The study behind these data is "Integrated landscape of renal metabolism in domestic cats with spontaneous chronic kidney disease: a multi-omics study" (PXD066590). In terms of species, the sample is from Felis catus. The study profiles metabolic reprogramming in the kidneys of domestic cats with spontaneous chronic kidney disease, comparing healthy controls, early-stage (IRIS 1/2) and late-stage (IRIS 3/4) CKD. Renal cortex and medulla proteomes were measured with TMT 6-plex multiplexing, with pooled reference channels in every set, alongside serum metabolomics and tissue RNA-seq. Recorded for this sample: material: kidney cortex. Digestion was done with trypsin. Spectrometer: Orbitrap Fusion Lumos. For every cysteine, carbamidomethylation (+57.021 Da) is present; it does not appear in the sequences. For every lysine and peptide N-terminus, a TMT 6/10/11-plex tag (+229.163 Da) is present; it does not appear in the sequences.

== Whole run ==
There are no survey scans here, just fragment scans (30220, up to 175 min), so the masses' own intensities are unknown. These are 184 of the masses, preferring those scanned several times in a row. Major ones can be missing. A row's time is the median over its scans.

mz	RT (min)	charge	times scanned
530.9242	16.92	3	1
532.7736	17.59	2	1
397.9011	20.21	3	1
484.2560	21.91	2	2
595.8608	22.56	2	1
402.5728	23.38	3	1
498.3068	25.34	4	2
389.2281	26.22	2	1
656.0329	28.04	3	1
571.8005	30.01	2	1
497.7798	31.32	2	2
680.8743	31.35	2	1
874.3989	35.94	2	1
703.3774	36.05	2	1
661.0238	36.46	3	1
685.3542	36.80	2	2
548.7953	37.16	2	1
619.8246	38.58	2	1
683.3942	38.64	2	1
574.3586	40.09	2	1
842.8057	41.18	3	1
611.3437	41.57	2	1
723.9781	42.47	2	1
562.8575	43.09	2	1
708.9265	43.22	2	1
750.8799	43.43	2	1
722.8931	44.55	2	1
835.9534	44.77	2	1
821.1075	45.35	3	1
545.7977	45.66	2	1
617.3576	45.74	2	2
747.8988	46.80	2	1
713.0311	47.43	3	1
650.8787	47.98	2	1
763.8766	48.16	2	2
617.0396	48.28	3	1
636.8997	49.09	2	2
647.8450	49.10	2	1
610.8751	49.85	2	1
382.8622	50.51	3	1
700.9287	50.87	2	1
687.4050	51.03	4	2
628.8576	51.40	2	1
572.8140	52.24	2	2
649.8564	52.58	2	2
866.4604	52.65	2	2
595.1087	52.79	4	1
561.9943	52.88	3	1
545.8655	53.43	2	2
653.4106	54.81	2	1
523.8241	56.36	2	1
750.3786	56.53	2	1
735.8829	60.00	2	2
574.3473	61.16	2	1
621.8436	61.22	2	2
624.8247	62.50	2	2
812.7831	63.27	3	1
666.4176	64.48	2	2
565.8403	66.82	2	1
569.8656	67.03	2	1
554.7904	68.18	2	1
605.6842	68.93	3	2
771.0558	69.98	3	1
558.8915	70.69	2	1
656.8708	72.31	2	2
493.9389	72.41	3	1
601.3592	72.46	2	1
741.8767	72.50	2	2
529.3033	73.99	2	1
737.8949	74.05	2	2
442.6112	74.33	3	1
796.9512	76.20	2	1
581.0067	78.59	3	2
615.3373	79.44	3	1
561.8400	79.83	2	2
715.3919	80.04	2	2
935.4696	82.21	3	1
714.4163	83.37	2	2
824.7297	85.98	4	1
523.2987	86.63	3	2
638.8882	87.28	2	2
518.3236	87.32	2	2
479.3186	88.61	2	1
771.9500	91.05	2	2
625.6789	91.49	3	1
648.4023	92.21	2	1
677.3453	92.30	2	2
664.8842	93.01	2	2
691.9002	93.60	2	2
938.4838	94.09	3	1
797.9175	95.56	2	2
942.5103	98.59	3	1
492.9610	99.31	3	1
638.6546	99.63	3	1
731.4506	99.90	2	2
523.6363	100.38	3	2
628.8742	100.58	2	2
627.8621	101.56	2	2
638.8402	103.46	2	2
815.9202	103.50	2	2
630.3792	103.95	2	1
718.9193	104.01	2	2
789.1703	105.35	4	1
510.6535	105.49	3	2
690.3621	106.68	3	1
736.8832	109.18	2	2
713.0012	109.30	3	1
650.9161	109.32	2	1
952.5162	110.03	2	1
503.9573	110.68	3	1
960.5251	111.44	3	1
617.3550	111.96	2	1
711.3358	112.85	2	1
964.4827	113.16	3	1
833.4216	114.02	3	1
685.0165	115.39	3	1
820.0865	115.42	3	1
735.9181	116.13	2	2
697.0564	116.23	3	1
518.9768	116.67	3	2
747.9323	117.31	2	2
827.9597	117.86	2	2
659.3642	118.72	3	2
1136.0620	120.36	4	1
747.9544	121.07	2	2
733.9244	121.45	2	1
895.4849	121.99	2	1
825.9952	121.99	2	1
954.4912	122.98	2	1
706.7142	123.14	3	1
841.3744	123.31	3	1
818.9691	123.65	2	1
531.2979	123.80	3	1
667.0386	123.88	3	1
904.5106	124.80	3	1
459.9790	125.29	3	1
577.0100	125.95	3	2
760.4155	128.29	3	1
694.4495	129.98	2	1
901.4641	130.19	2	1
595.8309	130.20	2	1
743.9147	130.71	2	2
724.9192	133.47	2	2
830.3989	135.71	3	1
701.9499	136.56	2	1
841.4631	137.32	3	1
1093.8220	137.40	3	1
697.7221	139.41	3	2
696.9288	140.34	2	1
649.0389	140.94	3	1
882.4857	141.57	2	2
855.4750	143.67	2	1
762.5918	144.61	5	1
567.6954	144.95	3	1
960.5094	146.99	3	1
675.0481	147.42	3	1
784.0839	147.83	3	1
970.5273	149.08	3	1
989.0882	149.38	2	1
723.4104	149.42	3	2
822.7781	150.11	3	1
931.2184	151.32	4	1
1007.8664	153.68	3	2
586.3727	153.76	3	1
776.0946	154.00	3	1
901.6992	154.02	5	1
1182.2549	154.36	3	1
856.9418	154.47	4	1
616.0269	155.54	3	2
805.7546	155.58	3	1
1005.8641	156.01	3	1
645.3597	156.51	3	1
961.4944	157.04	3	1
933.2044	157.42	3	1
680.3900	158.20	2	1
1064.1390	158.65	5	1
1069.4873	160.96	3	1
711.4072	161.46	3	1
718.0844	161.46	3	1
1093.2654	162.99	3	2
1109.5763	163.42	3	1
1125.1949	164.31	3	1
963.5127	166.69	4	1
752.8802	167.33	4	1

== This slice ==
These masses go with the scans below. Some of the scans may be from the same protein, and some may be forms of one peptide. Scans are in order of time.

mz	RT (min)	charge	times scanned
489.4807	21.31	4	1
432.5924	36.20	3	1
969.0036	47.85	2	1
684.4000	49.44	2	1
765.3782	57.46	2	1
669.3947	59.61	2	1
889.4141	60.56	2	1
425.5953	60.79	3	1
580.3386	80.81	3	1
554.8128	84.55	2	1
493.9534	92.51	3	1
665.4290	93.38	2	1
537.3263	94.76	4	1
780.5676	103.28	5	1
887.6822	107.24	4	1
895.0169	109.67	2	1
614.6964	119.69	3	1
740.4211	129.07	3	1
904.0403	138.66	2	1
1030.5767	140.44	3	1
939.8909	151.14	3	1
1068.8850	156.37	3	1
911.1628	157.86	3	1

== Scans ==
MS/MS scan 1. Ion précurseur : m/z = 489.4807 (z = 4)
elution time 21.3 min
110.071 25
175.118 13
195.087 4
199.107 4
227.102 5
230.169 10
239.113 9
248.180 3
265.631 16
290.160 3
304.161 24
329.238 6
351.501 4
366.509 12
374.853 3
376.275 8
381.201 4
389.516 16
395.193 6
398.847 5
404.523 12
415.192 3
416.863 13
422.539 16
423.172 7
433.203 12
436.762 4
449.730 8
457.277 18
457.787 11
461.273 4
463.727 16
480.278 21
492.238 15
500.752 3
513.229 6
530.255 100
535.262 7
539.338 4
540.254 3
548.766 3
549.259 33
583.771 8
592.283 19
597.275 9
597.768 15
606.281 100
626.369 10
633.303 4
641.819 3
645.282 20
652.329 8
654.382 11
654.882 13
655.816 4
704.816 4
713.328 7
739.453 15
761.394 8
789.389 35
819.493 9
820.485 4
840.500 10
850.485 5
Peaks accounted for: Imm-H (110.071) | y_1 (175.118) | internal HG (195.087) | internal PE-CO (199.107) | internal PE (227.102) | whole tag (230.169) | y_4++ (265.631) | y_2 (304.161) | b_1 (329.238) | b_7+++ (366.509) | b_8+++ (404.523) | y_3-H2O (415.192) | internal HGNN (423.172) | y_3 (433.203) | a_2 (461.273) | b_5++ (463.727) | b_6++ (492.238) | y_4-NH3 (513.229) | y_4 (530.255) | b_7-H2O++ (540.254) | b_7++ (549.259) | b_8-H2O++ (597.275) | b_8-NH3++ (597.768) | b_8++ (606.281) | y_5 (645.282) | b_3 (652.329) | b_9++ (655.816) | b_10-NH3++ (704.816) | b_10++ (713.328) | a_4 (761.394) | b_4 (789.389)
Peptide: VCYHHGNNVDPEER
ID confidence: 99%
Source protein: FAD dependent oxidoreductase domain-containing protein (PIPOX, A0ABI8ALK1)

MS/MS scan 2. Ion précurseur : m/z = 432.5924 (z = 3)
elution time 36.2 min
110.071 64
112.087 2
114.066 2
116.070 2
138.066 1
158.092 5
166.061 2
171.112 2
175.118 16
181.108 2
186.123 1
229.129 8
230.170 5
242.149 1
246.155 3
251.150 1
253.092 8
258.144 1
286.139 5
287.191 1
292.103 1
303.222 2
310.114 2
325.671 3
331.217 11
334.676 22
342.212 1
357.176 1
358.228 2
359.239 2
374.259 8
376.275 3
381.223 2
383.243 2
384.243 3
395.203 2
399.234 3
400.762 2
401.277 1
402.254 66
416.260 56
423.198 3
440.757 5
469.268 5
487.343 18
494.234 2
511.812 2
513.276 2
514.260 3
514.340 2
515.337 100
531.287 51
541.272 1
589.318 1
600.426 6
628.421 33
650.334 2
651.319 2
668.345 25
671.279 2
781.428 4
Peaks accounted for: Imm-H (110.071) | Imm-R-NH3 (112.087) | y_1-NH3 (158.092) | internal GL (171.112) | y_1 (175.118) | y_2-NH3 (229.129) | whole tag (230.170) | internal GLA (242.149) | y_2 (246.155) | internal IH (251.150) | internal HD (253.092) | internal DGL (286.139) | a_1 (303.222) | internal HDG (310.114) | y_6-H2O++ (325.671) | b_1 (331.217) | y_6++ (334.676) | y_3-NH3 (342.212) | internal DGLA (357.176) | y_3 (359.239) | a_2 (374.259) | b_5++ (383.243) | b_2-H2O (384.243) | y_4-NH3 (399.234) | b_2 (402.254) | y_4 (416.260) | internal IHDG (423.198) | b_6++ (440.757) | b_7++ (469.268) | a_3 (487.343) | y_5-H2O (513.276) | y_5-NH3 (514.260) | b_3 (515.337) | y_5 (531.287) | a_4 (600.426) | b_4 (628.421) | y_6-H2O (650.334) | y_6-NH3 (651.319) | y_6 (668.345) | y_7 (781.428)
Peptide: TALIHDGLAR
ID confidence: 99%
Source protein: 40S ribosomal protein S12 (RPS12, A0ABI7X6L4)

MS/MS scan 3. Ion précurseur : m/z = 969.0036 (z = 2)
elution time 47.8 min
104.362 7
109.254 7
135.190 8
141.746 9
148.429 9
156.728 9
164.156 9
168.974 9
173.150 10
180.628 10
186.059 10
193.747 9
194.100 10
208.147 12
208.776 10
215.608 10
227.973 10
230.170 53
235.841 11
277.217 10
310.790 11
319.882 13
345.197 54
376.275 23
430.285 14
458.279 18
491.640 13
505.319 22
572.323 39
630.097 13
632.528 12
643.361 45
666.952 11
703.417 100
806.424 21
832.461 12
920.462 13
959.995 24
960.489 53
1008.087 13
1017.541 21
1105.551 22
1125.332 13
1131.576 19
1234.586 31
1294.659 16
Peaks accounted for: whole tag (230.170) | b_1 (345.197) | y_1 (376.275) | a_2 (430.285) | b_2 (458.279) | y_2 (505.319) | b_3 (572.323) | b_4 (643.361) | y_4 (703.417) | b_5 (806.424) | y_5 (832.461) | b_6 (920.462) | precursor-H2O++ (959.995) | precursor-NH3++ (960.489) | y_7 (1017.541) | b_8 (1105.551) | y_8 (1131.576) | b_9 (1234.586)
Peptide: DINAYNGQEPTEK
ID confidence: 99%
Source protein: Peroxiredoxin-6 (PRDX6, A0ABI7WDJ7)

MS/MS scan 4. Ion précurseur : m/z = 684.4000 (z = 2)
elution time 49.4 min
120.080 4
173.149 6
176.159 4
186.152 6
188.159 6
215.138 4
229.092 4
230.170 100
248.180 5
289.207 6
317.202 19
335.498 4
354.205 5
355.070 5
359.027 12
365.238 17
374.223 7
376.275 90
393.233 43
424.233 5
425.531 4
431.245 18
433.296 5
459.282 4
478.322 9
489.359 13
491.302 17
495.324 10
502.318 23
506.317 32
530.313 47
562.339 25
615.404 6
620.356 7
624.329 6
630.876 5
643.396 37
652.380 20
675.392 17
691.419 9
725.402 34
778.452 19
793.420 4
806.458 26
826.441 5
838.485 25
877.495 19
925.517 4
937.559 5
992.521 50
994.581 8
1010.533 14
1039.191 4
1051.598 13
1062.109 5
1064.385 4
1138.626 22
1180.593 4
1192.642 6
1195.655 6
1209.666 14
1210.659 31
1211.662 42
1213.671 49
Peaks accounted for: whole tag (230.170) | a_1 (289.207) | b_1 (317.202) | b_2 (374.223) | y_1 (376.275) | b_3 (431.245) | y_2 (491.302) | a_4 (502.318) | b_4 (530.313) | y_3 (562.339) | a_5 (615.404) | b_5 (643.396) | precursor-H2O++ (675.392) | y_4 (725.402) | b_6 (806.458) | y_5 (838.485) | b_7 (877.495) | y_6 (937.559) | b_8 (992.521) | y_7 (994.581) | y_8 (1051.598)
Peptide: SGGVLYADK
ID confidence: 99%
Source protein: FAD dependent oxidoreductase domain-containing protein (PIPOX, A0ABI8ALK1)

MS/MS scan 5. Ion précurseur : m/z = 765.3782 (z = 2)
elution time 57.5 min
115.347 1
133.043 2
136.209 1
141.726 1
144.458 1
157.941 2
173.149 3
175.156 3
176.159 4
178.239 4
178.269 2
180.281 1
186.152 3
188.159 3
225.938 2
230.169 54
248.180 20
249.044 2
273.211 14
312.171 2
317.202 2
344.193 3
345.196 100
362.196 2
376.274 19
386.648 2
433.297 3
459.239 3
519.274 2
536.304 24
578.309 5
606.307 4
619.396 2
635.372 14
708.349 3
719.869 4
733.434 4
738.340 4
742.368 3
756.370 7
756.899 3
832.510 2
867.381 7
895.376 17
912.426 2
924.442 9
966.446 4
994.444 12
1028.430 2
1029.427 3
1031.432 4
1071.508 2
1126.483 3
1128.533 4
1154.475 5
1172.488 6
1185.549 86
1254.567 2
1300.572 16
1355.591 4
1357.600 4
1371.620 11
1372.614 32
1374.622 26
Peaks accounted for: Imm-C(cam) (133.043) | whole tag (230.169) | a_1 (317.202) | b_1 (345.196) | y_1 (376.274) | b_3 (459.239) | y_2-NH3 (519.274) | y_2 (536.304) | a_4 (578.309) | b_4 (606.307) | y_3 (635.372) | precursor-H2O++ (756.370) | a_6 (867.381) | b_6 (895.376) | y_5 (924.442) | a_7 (966.446) | b_7 (994.444) | y_6 (1071.508) | a_8 (1126.483) | y_7 (1128.533) | b_8 (1154.475) | y_8 (1185.549)
Peptide: DGGFCEVCK
ID confidence: 99%
Source protein: Prosaposin (PSAP, A0ABI7YHN0)

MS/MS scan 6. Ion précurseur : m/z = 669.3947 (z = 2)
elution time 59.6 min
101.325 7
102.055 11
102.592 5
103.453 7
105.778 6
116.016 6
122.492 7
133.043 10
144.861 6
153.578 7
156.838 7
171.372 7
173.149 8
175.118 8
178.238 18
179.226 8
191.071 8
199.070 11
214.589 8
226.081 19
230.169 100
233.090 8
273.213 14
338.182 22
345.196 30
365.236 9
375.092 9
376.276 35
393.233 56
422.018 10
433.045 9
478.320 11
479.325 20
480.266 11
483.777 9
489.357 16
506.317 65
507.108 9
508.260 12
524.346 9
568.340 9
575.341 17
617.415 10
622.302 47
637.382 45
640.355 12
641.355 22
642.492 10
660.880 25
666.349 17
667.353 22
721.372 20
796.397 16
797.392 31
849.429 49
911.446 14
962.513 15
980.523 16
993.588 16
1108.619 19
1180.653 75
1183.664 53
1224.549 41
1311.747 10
Peaks accounted for: whole tag (230.169) | b_1 (345.196) | y_1 (376.276) | a_2 (480.266) | y_2 (489.357) | b_2 (508.260) | y_3 (617.415) | b_3 (622.302) | precursor-NH3++ (660.880) | b_4 (721.372) | b_5 (849.429) | b_6 (962.513) | y_6 (993.588)
Peptide: DYNVQIK
ID confidence: 99%
Source protein: Vigilin (HDLBP, A0ABI7XHM9)

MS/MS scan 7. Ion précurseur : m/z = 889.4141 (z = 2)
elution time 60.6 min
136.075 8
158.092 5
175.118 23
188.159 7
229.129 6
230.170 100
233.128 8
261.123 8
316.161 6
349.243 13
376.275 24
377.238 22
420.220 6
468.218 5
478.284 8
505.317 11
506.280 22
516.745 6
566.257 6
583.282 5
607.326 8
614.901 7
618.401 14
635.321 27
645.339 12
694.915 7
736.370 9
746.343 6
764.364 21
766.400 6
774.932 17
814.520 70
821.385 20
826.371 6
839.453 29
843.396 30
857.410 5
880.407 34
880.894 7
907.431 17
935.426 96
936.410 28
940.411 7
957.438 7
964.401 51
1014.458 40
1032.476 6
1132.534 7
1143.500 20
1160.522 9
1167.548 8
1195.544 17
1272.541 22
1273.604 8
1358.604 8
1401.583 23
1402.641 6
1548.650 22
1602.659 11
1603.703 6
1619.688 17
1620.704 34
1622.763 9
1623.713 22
Peaks accounted for: Imm-Y (136.075) | y_1-NH3 (158.092) | y_1 (175.118) | y_2-NH3 (229.129) | whole tag (230.170) | internal PY-CO (233.128) | internal PY (261.123) | y_3-NH3 (316.161) | a_1 (349.243) | b_1 (377.238) | y_4 (420.220) | a_2 (478.284) | b_2 (506.280) | y_5-NH3 (566.257) | y_5 (583.282) | a_3 (607.326) | b_3 (635.321) | a_4 (736.370) | y_6 (746.343) | b_4 (764.364) | b_5 (821.385) | y_7-NH3 (826.371) | y_7 (843.396) | precursor-H2O++ (880.407) | precursor-NH3++ (880.894) | a_6 (907.431) | b_6 (935.426) | y_8-NH3 (940.411) | y_8 (957.438) | y_9 (1014.458) | b_7 (1032.476) | y_10 (1143.500) | a_8 (1167.548) | b_8 (1195.544) | y_11 (1272.541) | b_9 (1358.604) | y_12 (1401.583) | b_12 (1603.703)
Peptide: FEEEGNPYYSSAR
ID confidence: 99%
Source protein: methylcrotonoyl-CoA carboxylase (MCCC2, A0ABI8ABF5)

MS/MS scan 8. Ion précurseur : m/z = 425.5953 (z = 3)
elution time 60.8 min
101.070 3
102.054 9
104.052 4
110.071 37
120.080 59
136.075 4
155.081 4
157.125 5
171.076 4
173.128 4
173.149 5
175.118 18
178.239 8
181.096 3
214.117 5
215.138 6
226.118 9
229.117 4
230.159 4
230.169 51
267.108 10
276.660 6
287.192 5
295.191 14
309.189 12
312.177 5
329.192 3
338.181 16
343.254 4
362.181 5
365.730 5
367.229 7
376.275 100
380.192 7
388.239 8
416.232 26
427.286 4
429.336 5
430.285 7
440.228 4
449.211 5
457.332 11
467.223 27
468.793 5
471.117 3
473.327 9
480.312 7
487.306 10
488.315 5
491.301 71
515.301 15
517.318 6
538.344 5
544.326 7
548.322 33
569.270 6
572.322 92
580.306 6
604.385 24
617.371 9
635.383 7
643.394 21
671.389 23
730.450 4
Peaks accounted for: Imm-E (102.054) | internal EV (229.117) | whole tag (230.169) | b_1 (287.192) | y_1 (376.275) | a_2 (388.239) | b_2 (416.232) | a_3 (487.306) | y_2 (491.301) | b_3 (515.301) | a_4 (544.326) | b_4 (572.322) | y_3 (604.385) | a_5 (643.394) | b_5 (671.389)
Peptide: GEVGVLDK
ID confidence: 99%
Source protein: FAD dependent oxidoreductase domain-containing protein (PIPOX, A0ABI8ALK1)

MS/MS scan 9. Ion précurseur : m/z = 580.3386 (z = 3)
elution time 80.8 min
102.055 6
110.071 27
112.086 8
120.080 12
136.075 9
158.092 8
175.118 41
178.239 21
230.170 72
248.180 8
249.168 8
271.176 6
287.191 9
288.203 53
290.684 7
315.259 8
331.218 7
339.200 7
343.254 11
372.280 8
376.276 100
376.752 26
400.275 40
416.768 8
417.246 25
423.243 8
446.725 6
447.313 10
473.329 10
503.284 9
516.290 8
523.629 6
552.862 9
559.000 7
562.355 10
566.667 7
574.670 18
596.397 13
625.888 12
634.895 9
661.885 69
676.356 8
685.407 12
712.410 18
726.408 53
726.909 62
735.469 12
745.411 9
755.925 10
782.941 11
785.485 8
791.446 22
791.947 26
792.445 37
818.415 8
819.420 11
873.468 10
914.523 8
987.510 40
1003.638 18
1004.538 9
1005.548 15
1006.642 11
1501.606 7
Peaks accounted for: Imm-E (102.055) | Imm-R-NH3 (112.086) | y_1-NH3 (158.092) | y_1 (175.118) | whole tag (230.170) | y_2-NH3 (271.176) | b_1 (287.191) | y_2 (288.203) | a_2 (372.280) | b_5++ (376.752) | b_2 (400.275) | b_6-NH3++ (416.768) | y_3 (417.246) | b_4 (596.397) | b_11++ (661.885) | b_12++ (726.408) | y_13++ (726.909) | b_5-NH3 (735.469) | b_13++ (782.941) | y_7 (819.420) | y_9 (987.510)
Peptide: GLPVRPASLSDELR
ID confidence: 99%
Source protein: Diphosphomevalonate decarboxylase (MVD, A0ABI7WEF3)

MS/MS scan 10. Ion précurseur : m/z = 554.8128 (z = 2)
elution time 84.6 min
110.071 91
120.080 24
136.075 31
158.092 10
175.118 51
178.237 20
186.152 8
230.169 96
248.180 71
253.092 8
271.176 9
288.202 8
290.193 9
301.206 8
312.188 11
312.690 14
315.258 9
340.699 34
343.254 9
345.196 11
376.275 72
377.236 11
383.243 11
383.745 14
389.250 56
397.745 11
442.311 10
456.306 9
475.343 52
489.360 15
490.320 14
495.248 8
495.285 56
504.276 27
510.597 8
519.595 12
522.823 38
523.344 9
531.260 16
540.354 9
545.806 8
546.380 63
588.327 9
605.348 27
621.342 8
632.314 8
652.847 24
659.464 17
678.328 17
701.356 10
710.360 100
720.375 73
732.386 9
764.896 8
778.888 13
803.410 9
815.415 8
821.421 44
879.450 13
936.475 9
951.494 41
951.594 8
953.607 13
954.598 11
Peaks accounted for: Imm-F (120.080) | y_1-NH3 (158.092) | y_1 (175.118) | whole tag (230.169) | y_2-NH3 (271.176) | y_2 (288.202) | b_1 (377.236) | y_3 (389.250) | b_2 (490.320) | y_4 (504.276) | precursor-H2O++ (545.806) | b_3 (605.348) | b_4 (720.375) | y_6 (732.386) | b_5-H2O (803.410) | b_5 (821.421)
Peptide: FIDDTLR
ID confidence: 99%
Source protein: Phosphoinositide phospholipase C (PLCG2, A0ABI7WHM1)

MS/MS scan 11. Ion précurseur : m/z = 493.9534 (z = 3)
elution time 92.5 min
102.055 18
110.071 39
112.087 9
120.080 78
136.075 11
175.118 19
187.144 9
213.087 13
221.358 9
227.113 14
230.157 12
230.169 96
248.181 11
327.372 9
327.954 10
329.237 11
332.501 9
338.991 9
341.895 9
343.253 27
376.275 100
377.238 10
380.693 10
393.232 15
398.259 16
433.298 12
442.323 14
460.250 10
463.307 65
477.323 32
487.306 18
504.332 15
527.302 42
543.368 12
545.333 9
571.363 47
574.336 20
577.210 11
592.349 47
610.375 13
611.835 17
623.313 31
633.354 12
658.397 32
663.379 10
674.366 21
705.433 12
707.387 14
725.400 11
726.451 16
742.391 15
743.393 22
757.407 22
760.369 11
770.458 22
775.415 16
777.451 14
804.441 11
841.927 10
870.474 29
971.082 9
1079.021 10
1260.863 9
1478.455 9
Peaks accounted for: Imm-E (102.055) | Imm-F (120.080) | whole tag (230.169) | b_1 (343.253) | y_1 (376.275) | b_2 (442.323) | y_2 (463.307) | a_3 (543.368) | b_3 (571.363) | y_3 (610.375) | b_4 (658.397) | y_4-H2O (707.387) | y_4 (725.400) | y_5-H2O (804.441) | b_6 (870.474)
Peptide: IVESPDFSK
ID confidence: 99%
Source protein: DDHD domain-containing protein (SEC23IP, A0ABI7X0V6)

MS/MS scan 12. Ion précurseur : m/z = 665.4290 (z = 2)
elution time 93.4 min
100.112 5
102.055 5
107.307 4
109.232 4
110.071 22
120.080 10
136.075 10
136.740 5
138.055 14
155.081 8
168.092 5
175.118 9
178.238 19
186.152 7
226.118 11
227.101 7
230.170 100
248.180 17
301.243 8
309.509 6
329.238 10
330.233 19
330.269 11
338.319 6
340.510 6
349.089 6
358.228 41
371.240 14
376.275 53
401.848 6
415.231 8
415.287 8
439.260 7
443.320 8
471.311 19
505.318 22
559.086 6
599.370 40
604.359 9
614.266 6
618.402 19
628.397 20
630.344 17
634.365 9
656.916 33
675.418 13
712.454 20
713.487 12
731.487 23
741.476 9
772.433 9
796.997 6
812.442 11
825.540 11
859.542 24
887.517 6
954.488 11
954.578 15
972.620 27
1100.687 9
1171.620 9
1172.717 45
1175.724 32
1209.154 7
Peaks accounted for: Imm-E (102.055) | whole tag (230.170) | a_1 (330.233) | b_1 (358.228) | y_1 (376.275) | a_2 (443.320) | b_2 (471.311) | y_2 (505.318) | b_3 (599.370) | y_3 (618.402) | precursor-NH3++ (656.916) | b_4 (712.454) | y_4 (731.487) | b_5 (825.540) | y_5 (859.542) | b_6 (954.578) | y_6 (972.620)
Peptide: QLQILEK
ID confidence: 95%
Source protein: Regulator of microtubule dynamics protein 2 (RMDN2, A0ABI7XHQ4)

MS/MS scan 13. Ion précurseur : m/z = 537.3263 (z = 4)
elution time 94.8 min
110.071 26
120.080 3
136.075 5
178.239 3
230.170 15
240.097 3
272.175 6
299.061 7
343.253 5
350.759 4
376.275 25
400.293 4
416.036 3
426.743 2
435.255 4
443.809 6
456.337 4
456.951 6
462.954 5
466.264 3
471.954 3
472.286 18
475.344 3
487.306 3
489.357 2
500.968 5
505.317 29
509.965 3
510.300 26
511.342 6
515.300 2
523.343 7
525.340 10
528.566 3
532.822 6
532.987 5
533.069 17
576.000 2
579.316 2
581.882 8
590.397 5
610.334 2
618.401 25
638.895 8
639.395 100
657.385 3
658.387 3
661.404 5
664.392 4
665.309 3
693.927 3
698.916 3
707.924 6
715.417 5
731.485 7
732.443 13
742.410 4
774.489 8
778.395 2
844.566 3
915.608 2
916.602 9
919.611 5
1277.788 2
Peaks accounted for: Imm-H (110.071) | Imm-Y (136.075) | whole tag (230.170) | b_2++ (350.759) | y_1 (376.275) | b_3++ (400.293) | y_5-NH3++ (426.743) | y_5++ (435.255) | b_4++ (443.809) | b_8+++ (472.286) | y_2-H2O (487.306) | y_2 (505.317) | b_9+++ (510.300) | b_5++ (525.340) | precursor-H2O++++ (532.822) | precursor-NH3++++ (533.069) | b_6++ (581.882) | y_3 (618.401) | b_7++ (639.395) | b_8-H2O++ (698.916) | b_8++ (707.924) | y_4-NH3 (715.417) | y_4 (732.443) | b_7 (1277.788)
Peptide: KLVSYLDHNLEK
ID confidence: 99%
Source protein: Prosaposin (PSAP, A0ABI7YHN0)

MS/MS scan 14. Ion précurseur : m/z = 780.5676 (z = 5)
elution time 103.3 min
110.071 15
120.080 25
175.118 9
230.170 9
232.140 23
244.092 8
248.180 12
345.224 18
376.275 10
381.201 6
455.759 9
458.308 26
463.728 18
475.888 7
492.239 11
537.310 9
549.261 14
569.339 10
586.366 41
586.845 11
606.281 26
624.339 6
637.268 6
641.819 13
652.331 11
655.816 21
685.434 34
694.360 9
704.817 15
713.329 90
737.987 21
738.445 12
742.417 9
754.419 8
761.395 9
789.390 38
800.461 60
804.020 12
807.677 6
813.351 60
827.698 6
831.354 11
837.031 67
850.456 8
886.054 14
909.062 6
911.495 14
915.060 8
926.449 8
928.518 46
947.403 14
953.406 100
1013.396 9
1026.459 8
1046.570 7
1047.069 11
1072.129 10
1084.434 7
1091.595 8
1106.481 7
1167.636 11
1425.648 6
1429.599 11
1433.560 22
Against scan 1, the neutral mass is about 1943.91 Da heavier. Recurring here: that scan's b_4, b_5++, b_6++, b_7++, b_8++, b_9++, b_10++ and y_1.
Peaks accounted for: Imm-H (110.071) | Imm-F (120.080) | y_1 (175.118) | whole tag (230.170) | y_2 (232.140) | internal QD (244.092) | y_3 (345.224) | y_8-H2O++ (455.759) | y_4 (458.308) | b_5++ (463.728) | b_10+++ (475.888) | b_6++ (492.239) | b_7++ (549.261) | y_5-NH3 (569.339) | y_5 (586.366) | b_8++ (606.281) | a_3 (624.339) | b_3 (652.331) | b_9++ (655.816) | y_6 (685.434) | b_10-NH3++ (704.817) | b_10++ (713.329) | b_16+++ (737.987) | a_4 (761.395) | b_4 (789.390) | y_7 (800.461) | b_18+++ (813.351) | b_19+++ (837.031) | b_20+++ (886.054) | y_8-NH3 (911.495) | b_21+++ (915.060) | b_5 (926.449) | y_8 (928.518) | b_22+++ (953.406) | b_15++ (1026.459) | b_25+++ (1072.129) | b_16++ (1106.481) | b_10 (1425.648) | b_22++ (1429.599)
Peptide: VCYHHGNNVDPEERDCPEAFSDIQDVQILGR
ID confidence: 99%
Source protein: FAD dependent oxidoreductase domain-containing protein (PIPOX, A0ABI8ALK1)

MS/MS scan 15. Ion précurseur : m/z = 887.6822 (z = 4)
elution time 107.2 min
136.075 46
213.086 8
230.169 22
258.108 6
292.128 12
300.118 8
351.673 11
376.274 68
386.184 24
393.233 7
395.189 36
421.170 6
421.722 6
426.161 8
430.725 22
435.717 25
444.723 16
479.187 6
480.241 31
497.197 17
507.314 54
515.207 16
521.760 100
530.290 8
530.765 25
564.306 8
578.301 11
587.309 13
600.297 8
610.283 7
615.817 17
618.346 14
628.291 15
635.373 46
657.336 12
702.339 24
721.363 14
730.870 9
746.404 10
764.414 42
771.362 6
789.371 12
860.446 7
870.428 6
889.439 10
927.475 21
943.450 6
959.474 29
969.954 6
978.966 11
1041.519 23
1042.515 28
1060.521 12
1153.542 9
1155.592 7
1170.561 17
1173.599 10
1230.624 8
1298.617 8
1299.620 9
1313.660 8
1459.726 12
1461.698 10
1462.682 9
Peaks accounted for: Imm-Y (136.075) | internal PD (213.086) | whole tag (230.169) | internal QE (258.108) | internal YQ (292.128) | internal PDS (300.118) | b_4++ (351.673) | y_1 (376.274) | b_5-H2O++ (386.184) | b_1 (393.233) | b_5++ (395.189) | internal YQE (421.170) | b_6-H2O++ (435.717) | b_6++ (444.723) | b_7++ (480.241) | y_2 (507.314) | internal PDSGSA (515.207) | b_8-H2O++ (521.760) | b_2 (530.290) | b_8++ (530.765) | b_9-H2O++ (578.301) | b_3 (587.309) | b_10++ (615.817) | y_3-NH3 (618.346) | y_3 (635.373) | b_11-H2O++ (657.336) | b_4 (702.339) | b_12-H2O++ (721.363) | y_4-H2O (746.404) | y_4 (764.414) | b_5-H2O (771.362) | b_5 (789.371) | b_6-H2O (870.428) | y_5 (927.475) | b_7 (959.474) | b_18-NH3++ (978.966) | y_6 (1041.519) | b_8-H2O (1042.515) | b_8 (1060.521) | y_7-NH3 (1153.542) | b_9-H2O (1155.592) | y_7 (1170.561) | b_9 (1173.599) | b_10 (1230.624) | y_8 (1298.617) | y_8 isotope (1299.620) | b_11-H2O (1313.660) | b_12 (1459.726)
Peptide: YHGDSVATLGTQPDSGSAIYQENYEQMK
ID confidence: 99%
Source protein: methylcrotonoyl-CoA carboxylase (MCCC2, A0ABI8ABF5)

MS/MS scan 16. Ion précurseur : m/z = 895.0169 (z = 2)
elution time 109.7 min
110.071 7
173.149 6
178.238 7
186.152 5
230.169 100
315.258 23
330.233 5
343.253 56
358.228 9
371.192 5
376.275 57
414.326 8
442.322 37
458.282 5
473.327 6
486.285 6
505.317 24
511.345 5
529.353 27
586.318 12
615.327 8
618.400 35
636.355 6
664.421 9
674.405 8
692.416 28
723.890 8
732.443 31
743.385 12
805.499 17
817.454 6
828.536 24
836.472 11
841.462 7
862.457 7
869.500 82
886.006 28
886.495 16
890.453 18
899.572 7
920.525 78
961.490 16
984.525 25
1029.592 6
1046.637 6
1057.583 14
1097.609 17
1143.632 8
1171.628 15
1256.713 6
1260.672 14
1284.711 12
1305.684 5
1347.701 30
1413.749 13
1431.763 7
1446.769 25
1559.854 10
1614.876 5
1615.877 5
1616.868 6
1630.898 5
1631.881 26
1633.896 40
Against scan 13, the neutral mass is about 357.26 Da lighter. The peaks in common include scan 13's y_1, y_2, y_3 and y_4. Moved by the same mass: that scan's b_7 to 920.525 (b_6 here).
Peaks accounted for: Imm-H (110.071) | whole tag (230.169) | a_1 (315.258) | b_1 (343.253) | y_1 (376.275) | a_2 (414.326) | b_2 (442.322) | y_2 (505.317) | b_3-H2O (511.345) | b_3 (529.353) | b_8++ (586.318) | y_3 (618.400) | a_4 (664.421) | b_4-H2O (674.405) | b_4 (692.416) | y_10++ (723.890) | y_4 (732.443) | b_5 (805.499) | y_5 (869.500) | precursor-H2O++ (886.006) | precursor-NH3++ (886.495) | b_6 (920.525) | y_6 (984.525) | a_7 (1029.592) | b_7 (1057.583) | y_7 (1097.609) | a_8 (1143.632) | b_8 (1171.628) | a_9 (1256.713) | y_8 (1260.672) | b_9 (1284.711) | y_9 (1347.701) | b_10 (1413.749) | y_10 (1446.769)
Peptide: LVSYLDHNLEK
ID confidence: 99%
Source protein: Prosaposin (PSAP, A0ABI7YHN0)

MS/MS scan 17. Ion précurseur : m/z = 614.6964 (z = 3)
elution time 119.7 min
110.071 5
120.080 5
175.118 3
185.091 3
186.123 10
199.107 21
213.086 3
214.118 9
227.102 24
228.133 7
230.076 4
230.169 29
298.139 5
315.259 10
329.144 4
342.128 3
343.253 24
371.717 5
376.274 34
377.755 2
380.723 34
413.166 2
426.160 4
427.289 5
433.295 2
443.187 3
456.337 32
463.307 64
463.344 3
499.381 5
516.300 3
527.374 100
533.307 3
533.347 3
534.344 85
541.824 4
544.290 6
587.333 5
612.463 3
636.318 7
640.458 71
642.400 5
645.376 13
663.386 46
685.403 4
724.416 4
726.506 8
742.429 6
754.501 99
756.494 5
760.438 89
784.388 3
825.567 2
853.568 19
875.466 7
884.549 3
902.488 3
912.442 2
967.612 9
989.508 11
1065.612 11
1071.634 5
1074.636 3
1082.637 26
Peaks accounted for: internal DP-CO (185.091) | internal NV-CO (186.123) | internal PE-CO (199.107) | internal DP (213.086) | internal NV (214.118) | internal PE (227.102) | internal IN (228.133) | internal ND (230.076) | whole tag (230.169) | internal PEA (298.139) | a_1 (315.259) | internal VND (329.144) | internal DPE (342.128) | b_1 (343.253) | y_5-H2O++ (371.717) | y_1 (376.274) | y_5++ (380.723) | internal DPEA (413.166) | internal NVND (443.187) | b_2 (456.337) | y_2 (463.307) | a_3 (499.381) | b_3 (527.374) | y_3 (534.344) | a_4 (612.463) | b_4 (640.458) | y_4-H2O (645.376) | y_4 (663.386) | a_5 (726.506) | y_5-H2O (742.429) | b_5 (754.501) | y_5 (760.438) | b_6 (853.568) | y_6 (875.466) | b_7 (967.612) | y_7 (989.508) | b_8-NH3 (1065.612) | b_8 (1082.637)
Peptide: IIAINVNDPEASK
ID confidence: 99%
Source protein: inorganic diphosphatase (PPA2, A0ABI7ZF46)

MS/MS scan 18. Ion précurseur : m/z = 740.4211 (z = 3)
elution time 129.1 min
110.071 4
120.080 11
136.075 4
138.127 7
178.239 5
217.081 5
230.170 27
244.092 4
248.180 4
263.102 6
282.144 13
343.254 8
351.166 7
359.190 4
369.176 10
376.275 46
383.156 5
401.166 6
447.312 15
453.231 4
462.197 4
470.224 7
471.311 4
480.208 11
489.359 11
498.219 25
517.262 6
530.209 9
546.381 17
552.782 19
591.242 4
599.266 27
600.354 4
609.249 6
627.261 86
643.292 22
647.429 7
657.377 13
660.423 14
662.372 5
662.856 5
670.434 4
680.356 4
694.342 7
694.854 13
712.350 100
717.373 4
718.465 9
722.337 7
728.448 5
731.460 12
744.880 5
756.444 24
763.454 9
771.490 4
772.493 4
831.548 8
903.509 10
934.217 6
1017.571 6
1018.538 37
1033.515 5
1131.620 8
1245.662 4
Peaks accounted for: whole tag (230.170) | y_1 (376.275) | y_2 (447.312) | y_3 (546.381) | y_4 (647.429) | b_4 (662.372) | y_5 (718.465) | y_6 (831.548) | b_8 (1033.515)
Peptide: VSVM[+15.9949]GGEQAANVLATVAK
ID confidence: 90%
Source protein: methylcrotonoyl-CoA carboxylase (MCCC2, A0ABI8ABF5)

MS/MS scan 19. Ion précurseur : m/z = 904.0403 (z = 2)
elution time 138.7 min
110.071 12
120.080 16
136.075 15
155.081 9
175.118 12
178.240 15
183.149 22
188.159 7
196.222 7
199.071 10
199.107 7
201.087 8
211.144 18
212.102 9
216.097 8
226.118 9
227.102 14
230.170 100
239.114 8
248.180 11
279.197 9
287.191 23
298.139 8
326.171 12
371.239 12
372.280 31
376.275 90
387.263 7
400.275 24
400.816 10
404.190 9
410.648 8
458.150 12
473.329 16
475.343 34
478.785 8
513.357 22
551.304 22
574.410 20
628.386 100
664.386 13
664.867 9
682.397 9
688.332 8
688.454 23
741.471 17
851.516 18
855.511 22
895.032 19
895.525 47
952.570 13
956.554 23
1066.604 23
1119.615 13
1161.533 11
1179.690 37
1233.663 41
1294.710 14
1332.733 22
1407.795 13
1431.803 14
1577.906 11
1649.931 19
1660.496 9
Peaks accounted for: Imm-Y (136.075) | internal NT (216.097) | whole tag (230.170) | b_1 (287.191) | a_2 (372.280) | y_1 (376.275) | b_2 (400.275) | y_2 (475.343) | b_3 (513.357) | y_3 (574.410) | b_4 (628.386) | y_4 (688.454) | b_5 (741.471) | y_5 (851.516) | b_6 (855.511) | precursor-H2O++ (895.032) | precursor-NH3++ (895.525) | y_6 (952.570) | b_7 (956.554) | y_7 (1066.604) | b_8 (1119.615) | y_8 (1179.690) | b_9 (1233.663) | y_9 (1294.710) | b_10 (1332.733) | y_10 (1407.795) | b_11 (1431.803)
Peptide: GILDLNTYNVVK
ID confidence: 99%
Source protein: Phosphoinositide phospholipase C (PLCG2, A0ABI7WHM1)

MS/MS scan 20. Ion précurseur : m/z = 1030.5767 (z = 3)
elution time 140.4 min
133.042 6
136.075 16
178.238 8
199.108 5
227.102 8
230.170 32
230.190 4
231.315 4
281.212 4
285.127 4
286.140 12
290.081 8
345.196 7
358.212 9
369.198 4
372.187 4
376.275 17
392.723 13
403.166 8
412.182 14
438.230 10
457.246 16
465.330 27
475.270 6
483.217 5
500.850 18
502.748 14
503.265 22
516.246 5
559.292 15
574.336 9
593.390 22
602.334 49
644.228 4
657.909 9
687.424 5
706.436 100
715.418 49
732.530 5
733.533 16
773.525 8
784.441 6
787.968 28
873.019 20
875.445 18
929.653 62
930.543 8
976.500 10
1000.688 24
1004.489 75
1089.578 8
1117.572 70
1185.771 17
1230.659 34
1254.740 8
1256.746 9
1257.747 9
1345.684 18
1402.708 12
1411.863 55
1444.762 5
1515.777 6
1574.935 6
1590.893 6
Peaks accounted for: Imm-C(cam) (133.042) | Imm-Y (136.075) | internal PE-CO (199.108) | internal PE (227.102) | whole tag (230.170) | internal IN[+0.9840]G (286.140) | internal CE (290.081) | b_1 (345.196) | y_1 (376.275) | internal LCE (403.166) | internal PEGQ (412.182) | y_4++ (465.330) | a_3 (475.270) | internal PEGQA (483.217) | y_5++ (500.850) | b_3 (503.265) | internal LCEL (516.246) | a_4 (574.336) | y_7++ (593.390) | b_4 (602.334) | y_8++ (657.909) | a_5 (687.424) | y_9++ (706.436) | b_5 (715.418) | y_2 (733.533) | y_10++ (787.968) | y_12++ (873.019) | b_6 (875.445) | y_4 (929.653) | y_13++ (930.543) | a_7 (976.500) | y_5 (1000.688) | b_7 (1004.489) | a_8 (1089.578) | b_8 (1117.572) | y_7 (1185.771) | b_9 (1230.659) | b_10 (1345.684) | b_11 (1402.708) | y_9 (1411.863) | y_10 (1574.935)
Peptide: DGTVLCELIN[+0.9840]GLYPEGQAPVKK
ID confidence: 99%
Source protein: Transgelin (TAGLN2, A0ABI7XMM5)

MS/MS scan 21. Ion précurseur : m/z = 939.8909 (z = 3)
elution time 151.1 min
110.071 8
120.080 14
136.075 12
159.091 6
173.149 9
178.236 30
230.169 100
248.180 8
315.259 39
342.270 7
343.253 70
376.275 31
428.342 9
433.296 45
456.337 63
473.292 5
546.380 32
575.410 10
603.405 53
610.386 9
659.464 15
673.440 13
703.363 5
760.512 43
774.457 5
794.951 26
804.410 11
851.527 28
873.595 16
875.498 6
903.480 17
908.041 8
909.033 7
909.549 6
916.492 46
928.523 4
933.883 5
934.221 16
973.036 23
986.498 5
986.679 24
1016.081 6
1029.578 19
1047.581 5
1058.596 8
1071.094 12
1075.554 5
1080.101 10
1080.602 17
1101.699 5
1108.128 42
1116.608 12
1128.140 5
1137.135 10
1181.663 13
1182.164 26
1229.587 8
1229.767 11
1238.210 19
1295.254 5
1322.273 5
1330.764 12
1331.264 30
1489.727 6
Peaks accounted for: Imm-F (120.080) | whole tag (230.169) | a_1 (315.259) | b_1 (343.253) | y_1 (376.275) | a_2 (428.342) | y_2 (433.296) | b_2 (456.337) | internal DK (473.292) | y_3 (546.380) | a_3 (575.410) | b_3 (603.405) | y_4 (659.464) | y_5 (760.512) | b_10++ (794.951) | y_11++ (851.527) | y_6 (873.595) | y_12++ (909.033) | b_12++ (916.492) | precursor-H2O+++ (933.883) | precursor-NH3+++ (934.221) | b_13++ (973.036) | y_7 (986.679) | b_14++ (1029.578) | b_15-H2O++ (1071.094) | b_15++ (1080.101) | b_15++ isotope (1080.602) | y_8 (1101.699) | y_16++ (1108.128) | b_8 (1116.608) | y_17++ (1181.663) | y_17++ isotope (1182.164) | y_9 (1229.767) | y_18++ (1238.210)
Peptide: IIFPTAEDKDQDLITIIGK
ID confidence: 99%
Source protein: Vigilin (HDLBP, A0ABI7XHM9)

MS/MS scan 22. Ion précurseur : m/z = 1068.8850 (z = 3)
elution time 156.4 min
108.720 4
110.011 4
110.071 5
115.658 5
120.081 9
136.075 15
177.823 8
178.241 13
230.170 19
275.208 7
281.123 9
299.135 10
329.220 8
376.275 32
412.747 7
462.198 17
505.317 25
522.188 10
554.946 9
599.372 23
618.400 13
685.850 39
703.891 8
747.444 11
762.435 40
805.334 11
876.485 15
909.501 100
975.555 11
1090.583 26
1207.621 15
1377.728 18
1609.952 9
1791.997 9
Peaks accounted for: Imm-F (120.081) | Imm-Y (136.075) | whole tag (230.170) | internal PSN-H2O (281.123) | internal PSN (299.135) | y_1 (376.275) | internal PSNY (462.198) | y_2 (505.317) | b_3 (599.372) | y_3 (618.400) | y_4 (747.444) | b_4 (762.435) | y_5 (876.485) | b_5 (909.501) | y_6 (975.555) | y_7 (1090.583) | b_8 (1207.621) | y_10 (1377.728)
Peptide: IQQYFPSNYVEDISTVDVEELEK with an M+1 precursor
ID confidence: 99%
Source protein: Phosphoinositide phospholipase C (PLCG2, A0ABI7WHM1)

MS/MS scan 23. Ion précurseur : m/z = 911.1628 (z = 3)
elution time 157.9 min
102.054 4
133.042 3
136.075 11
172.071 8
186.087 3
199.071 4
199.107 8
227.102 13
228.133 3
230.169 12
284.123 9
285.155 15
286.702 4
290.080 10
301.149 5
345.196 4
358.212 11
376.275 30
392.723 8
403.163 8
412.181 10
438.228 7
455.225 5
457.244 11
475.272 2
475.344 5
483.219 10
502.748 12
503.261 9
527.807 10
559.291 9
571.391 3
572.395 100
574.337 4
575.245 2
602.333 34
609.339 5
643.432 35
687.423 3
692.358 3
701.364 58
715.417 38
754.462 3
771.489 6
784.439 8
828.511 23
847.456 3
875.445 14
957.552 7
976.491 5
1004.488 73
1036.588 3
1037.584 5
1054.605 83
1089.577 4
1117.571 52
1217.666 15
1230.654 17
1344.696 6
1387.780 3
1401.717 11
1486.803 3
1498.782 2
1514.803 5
Relative to scan 20, this peptide measures about 358.24 Da lighter. The peaks in common include scan 20's b_3, b_4, b_5, b_6, b_7, b_8, b_9 and y_1.
Peaks accounted for: Imm-E (102.054) | Imm-C(cam) (133.042) | Imm-Y (136.075) | internal NG (172.071) | internal GQ (186.087) | internal PE-CO (199.107) | internal PE (227.102) | internal IN (228.133) | whole tag (230.169) | internal PEG (284.123) | internal ING (285.155) | y_3++ (286.702) | internal CE (290.080) | b_1 (345.196) | y_1 (376.275) | internal LCE (403.163) | internal PEGQ (412.181) | a_3 (475.272) | y_2 (475.344) | internal PEGQA (483.219) | b_3 (503.261) | y_8++ (527.807) | y_3 (572.395) | a_4 (574.337) | b_4 (602.333) | y_9++ (609.339) | y_4 (643.432) | a_5 (687.423) | b_5 (715.417) | y_5-NH3 (754.462) | y_5 (771.489) | y_6 (828.511) | a_6 (847.456) | b_6 (875.445) | y_7 (957.552) | a_7 (976.491) | b_7 (1004.488) | y_8-H2O (1036.588) | y_8-NH3 (1037.584) | y_8 (1054.605) | a_8 (1089.577) | b_8 (1117.571) | y_9 (1217.666) | b_9 (1230.654) | b_10 (1344.696) | y_11 (1387.780) | b_11 (1401.717) | a_12 (1486.803) | b_12 (1514.803)
Peptide: DGTVLCELINGLYPEGQAPVK
ID confidence: 99%
Source protein: Transgelin (TAGLN2, A0ABI7XMM5)

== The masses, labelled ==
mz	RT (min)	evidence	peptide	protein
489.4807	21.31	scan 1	VCYHHGNNVDPEER	PIPOX
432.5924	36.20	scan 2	TALIHDGLAR	RPS12
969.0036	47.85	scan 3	DINAYNGQEPTEK	PRDX6
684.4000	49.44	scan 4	SGGVLYADK	PIPOX
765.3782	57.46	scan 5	DGGFCEVCK	PSAP
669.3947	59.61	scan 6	DYNVQIK	HDLBP
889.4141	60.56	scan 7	FEEEGNPYYSSAR	MCCC2
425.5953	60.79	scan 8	GEVGVLDK	PIPOX
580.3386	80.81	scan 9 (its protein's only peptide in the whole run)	GLPVRPASLSDELR	MVD (rests on one peptide)
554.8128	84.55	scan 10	FIDDTLR	PLCG2
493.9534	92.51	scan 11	IVESPDFSK	SEC23IP
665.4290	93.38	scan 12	QLQILEK	RMDN2
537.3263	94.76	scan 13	KLVSYLDHNLEK	PSAP
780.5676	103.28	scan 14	VCYHHGNNVDPEERDCPEAFSDIQDVQILGR	PIPOX
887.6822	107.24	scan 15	YHGDSVATLGTQPDSGSAIYQENYEQMK	MCCC2
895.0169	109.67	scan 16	LVSYLDHNLEK	PSAP
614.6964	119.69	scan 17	IIAINVNDPEASK	PPA2
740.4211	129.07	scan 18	VSVM[+15.9949]GGEQAANVLATVAK	MCCC2
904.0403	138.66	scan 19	GILDLNTYNVVK	PLCG2
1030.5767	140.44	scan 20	DGTVLCELIN[+0.9840]GLYPEGQAPVKK	TAGLN2
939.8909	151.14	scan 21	IIFPTAEDKDQDLITIIGK	HDLBP
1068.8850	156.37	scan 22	IQQYFPSNYVEDISTVDVEELEK with an M+1 precursor	PLCG2
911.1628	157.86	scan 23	DGTVLCELINGLYPEGQAPVK	TAGLN2

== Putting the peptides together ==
- Scans 1, 4, 8 and 14: 4 peptides of FAD dependent oxidoreductase domain-containing protein (PIPOX, A0ABI8ALK1). These scans cover residues 137-153 and 272-302 of its 392 residues.
- Scans 5, 13 and 16: 3 peptides of Prosaposin (PSAP, A0ABI7YHN0). These scans cover residues 452-472 of its 571 residues.
- Scans 6 and 21: 2 peptides of Vigilin (HDLBP, A0ABI7XHM9). These scans cover residues 761-779 and 902-908 of its 1268 residues.
- Scans 7, 15 and 18: 3 peptides of methylcrotonoyl-CoA carboxylase (MCCC2, A0ABI8ABF5). These scans cover residues 23-50, 512-529 and 555-567 of its 605 residues.
- Scans 10, 19 and 22: 3 peptides of Phosphoinositide phospholipase C (PLCG2, A0ABI7WHM1). These scans cover residues 349-355, 892-914 and 928-939 of its 1342 residues.
- Scans 20 and 23: 2 peptides of Transgelin (TAGLN2, A0ABI7XMM5). These scans cover residues 126-147 of its 267 residues.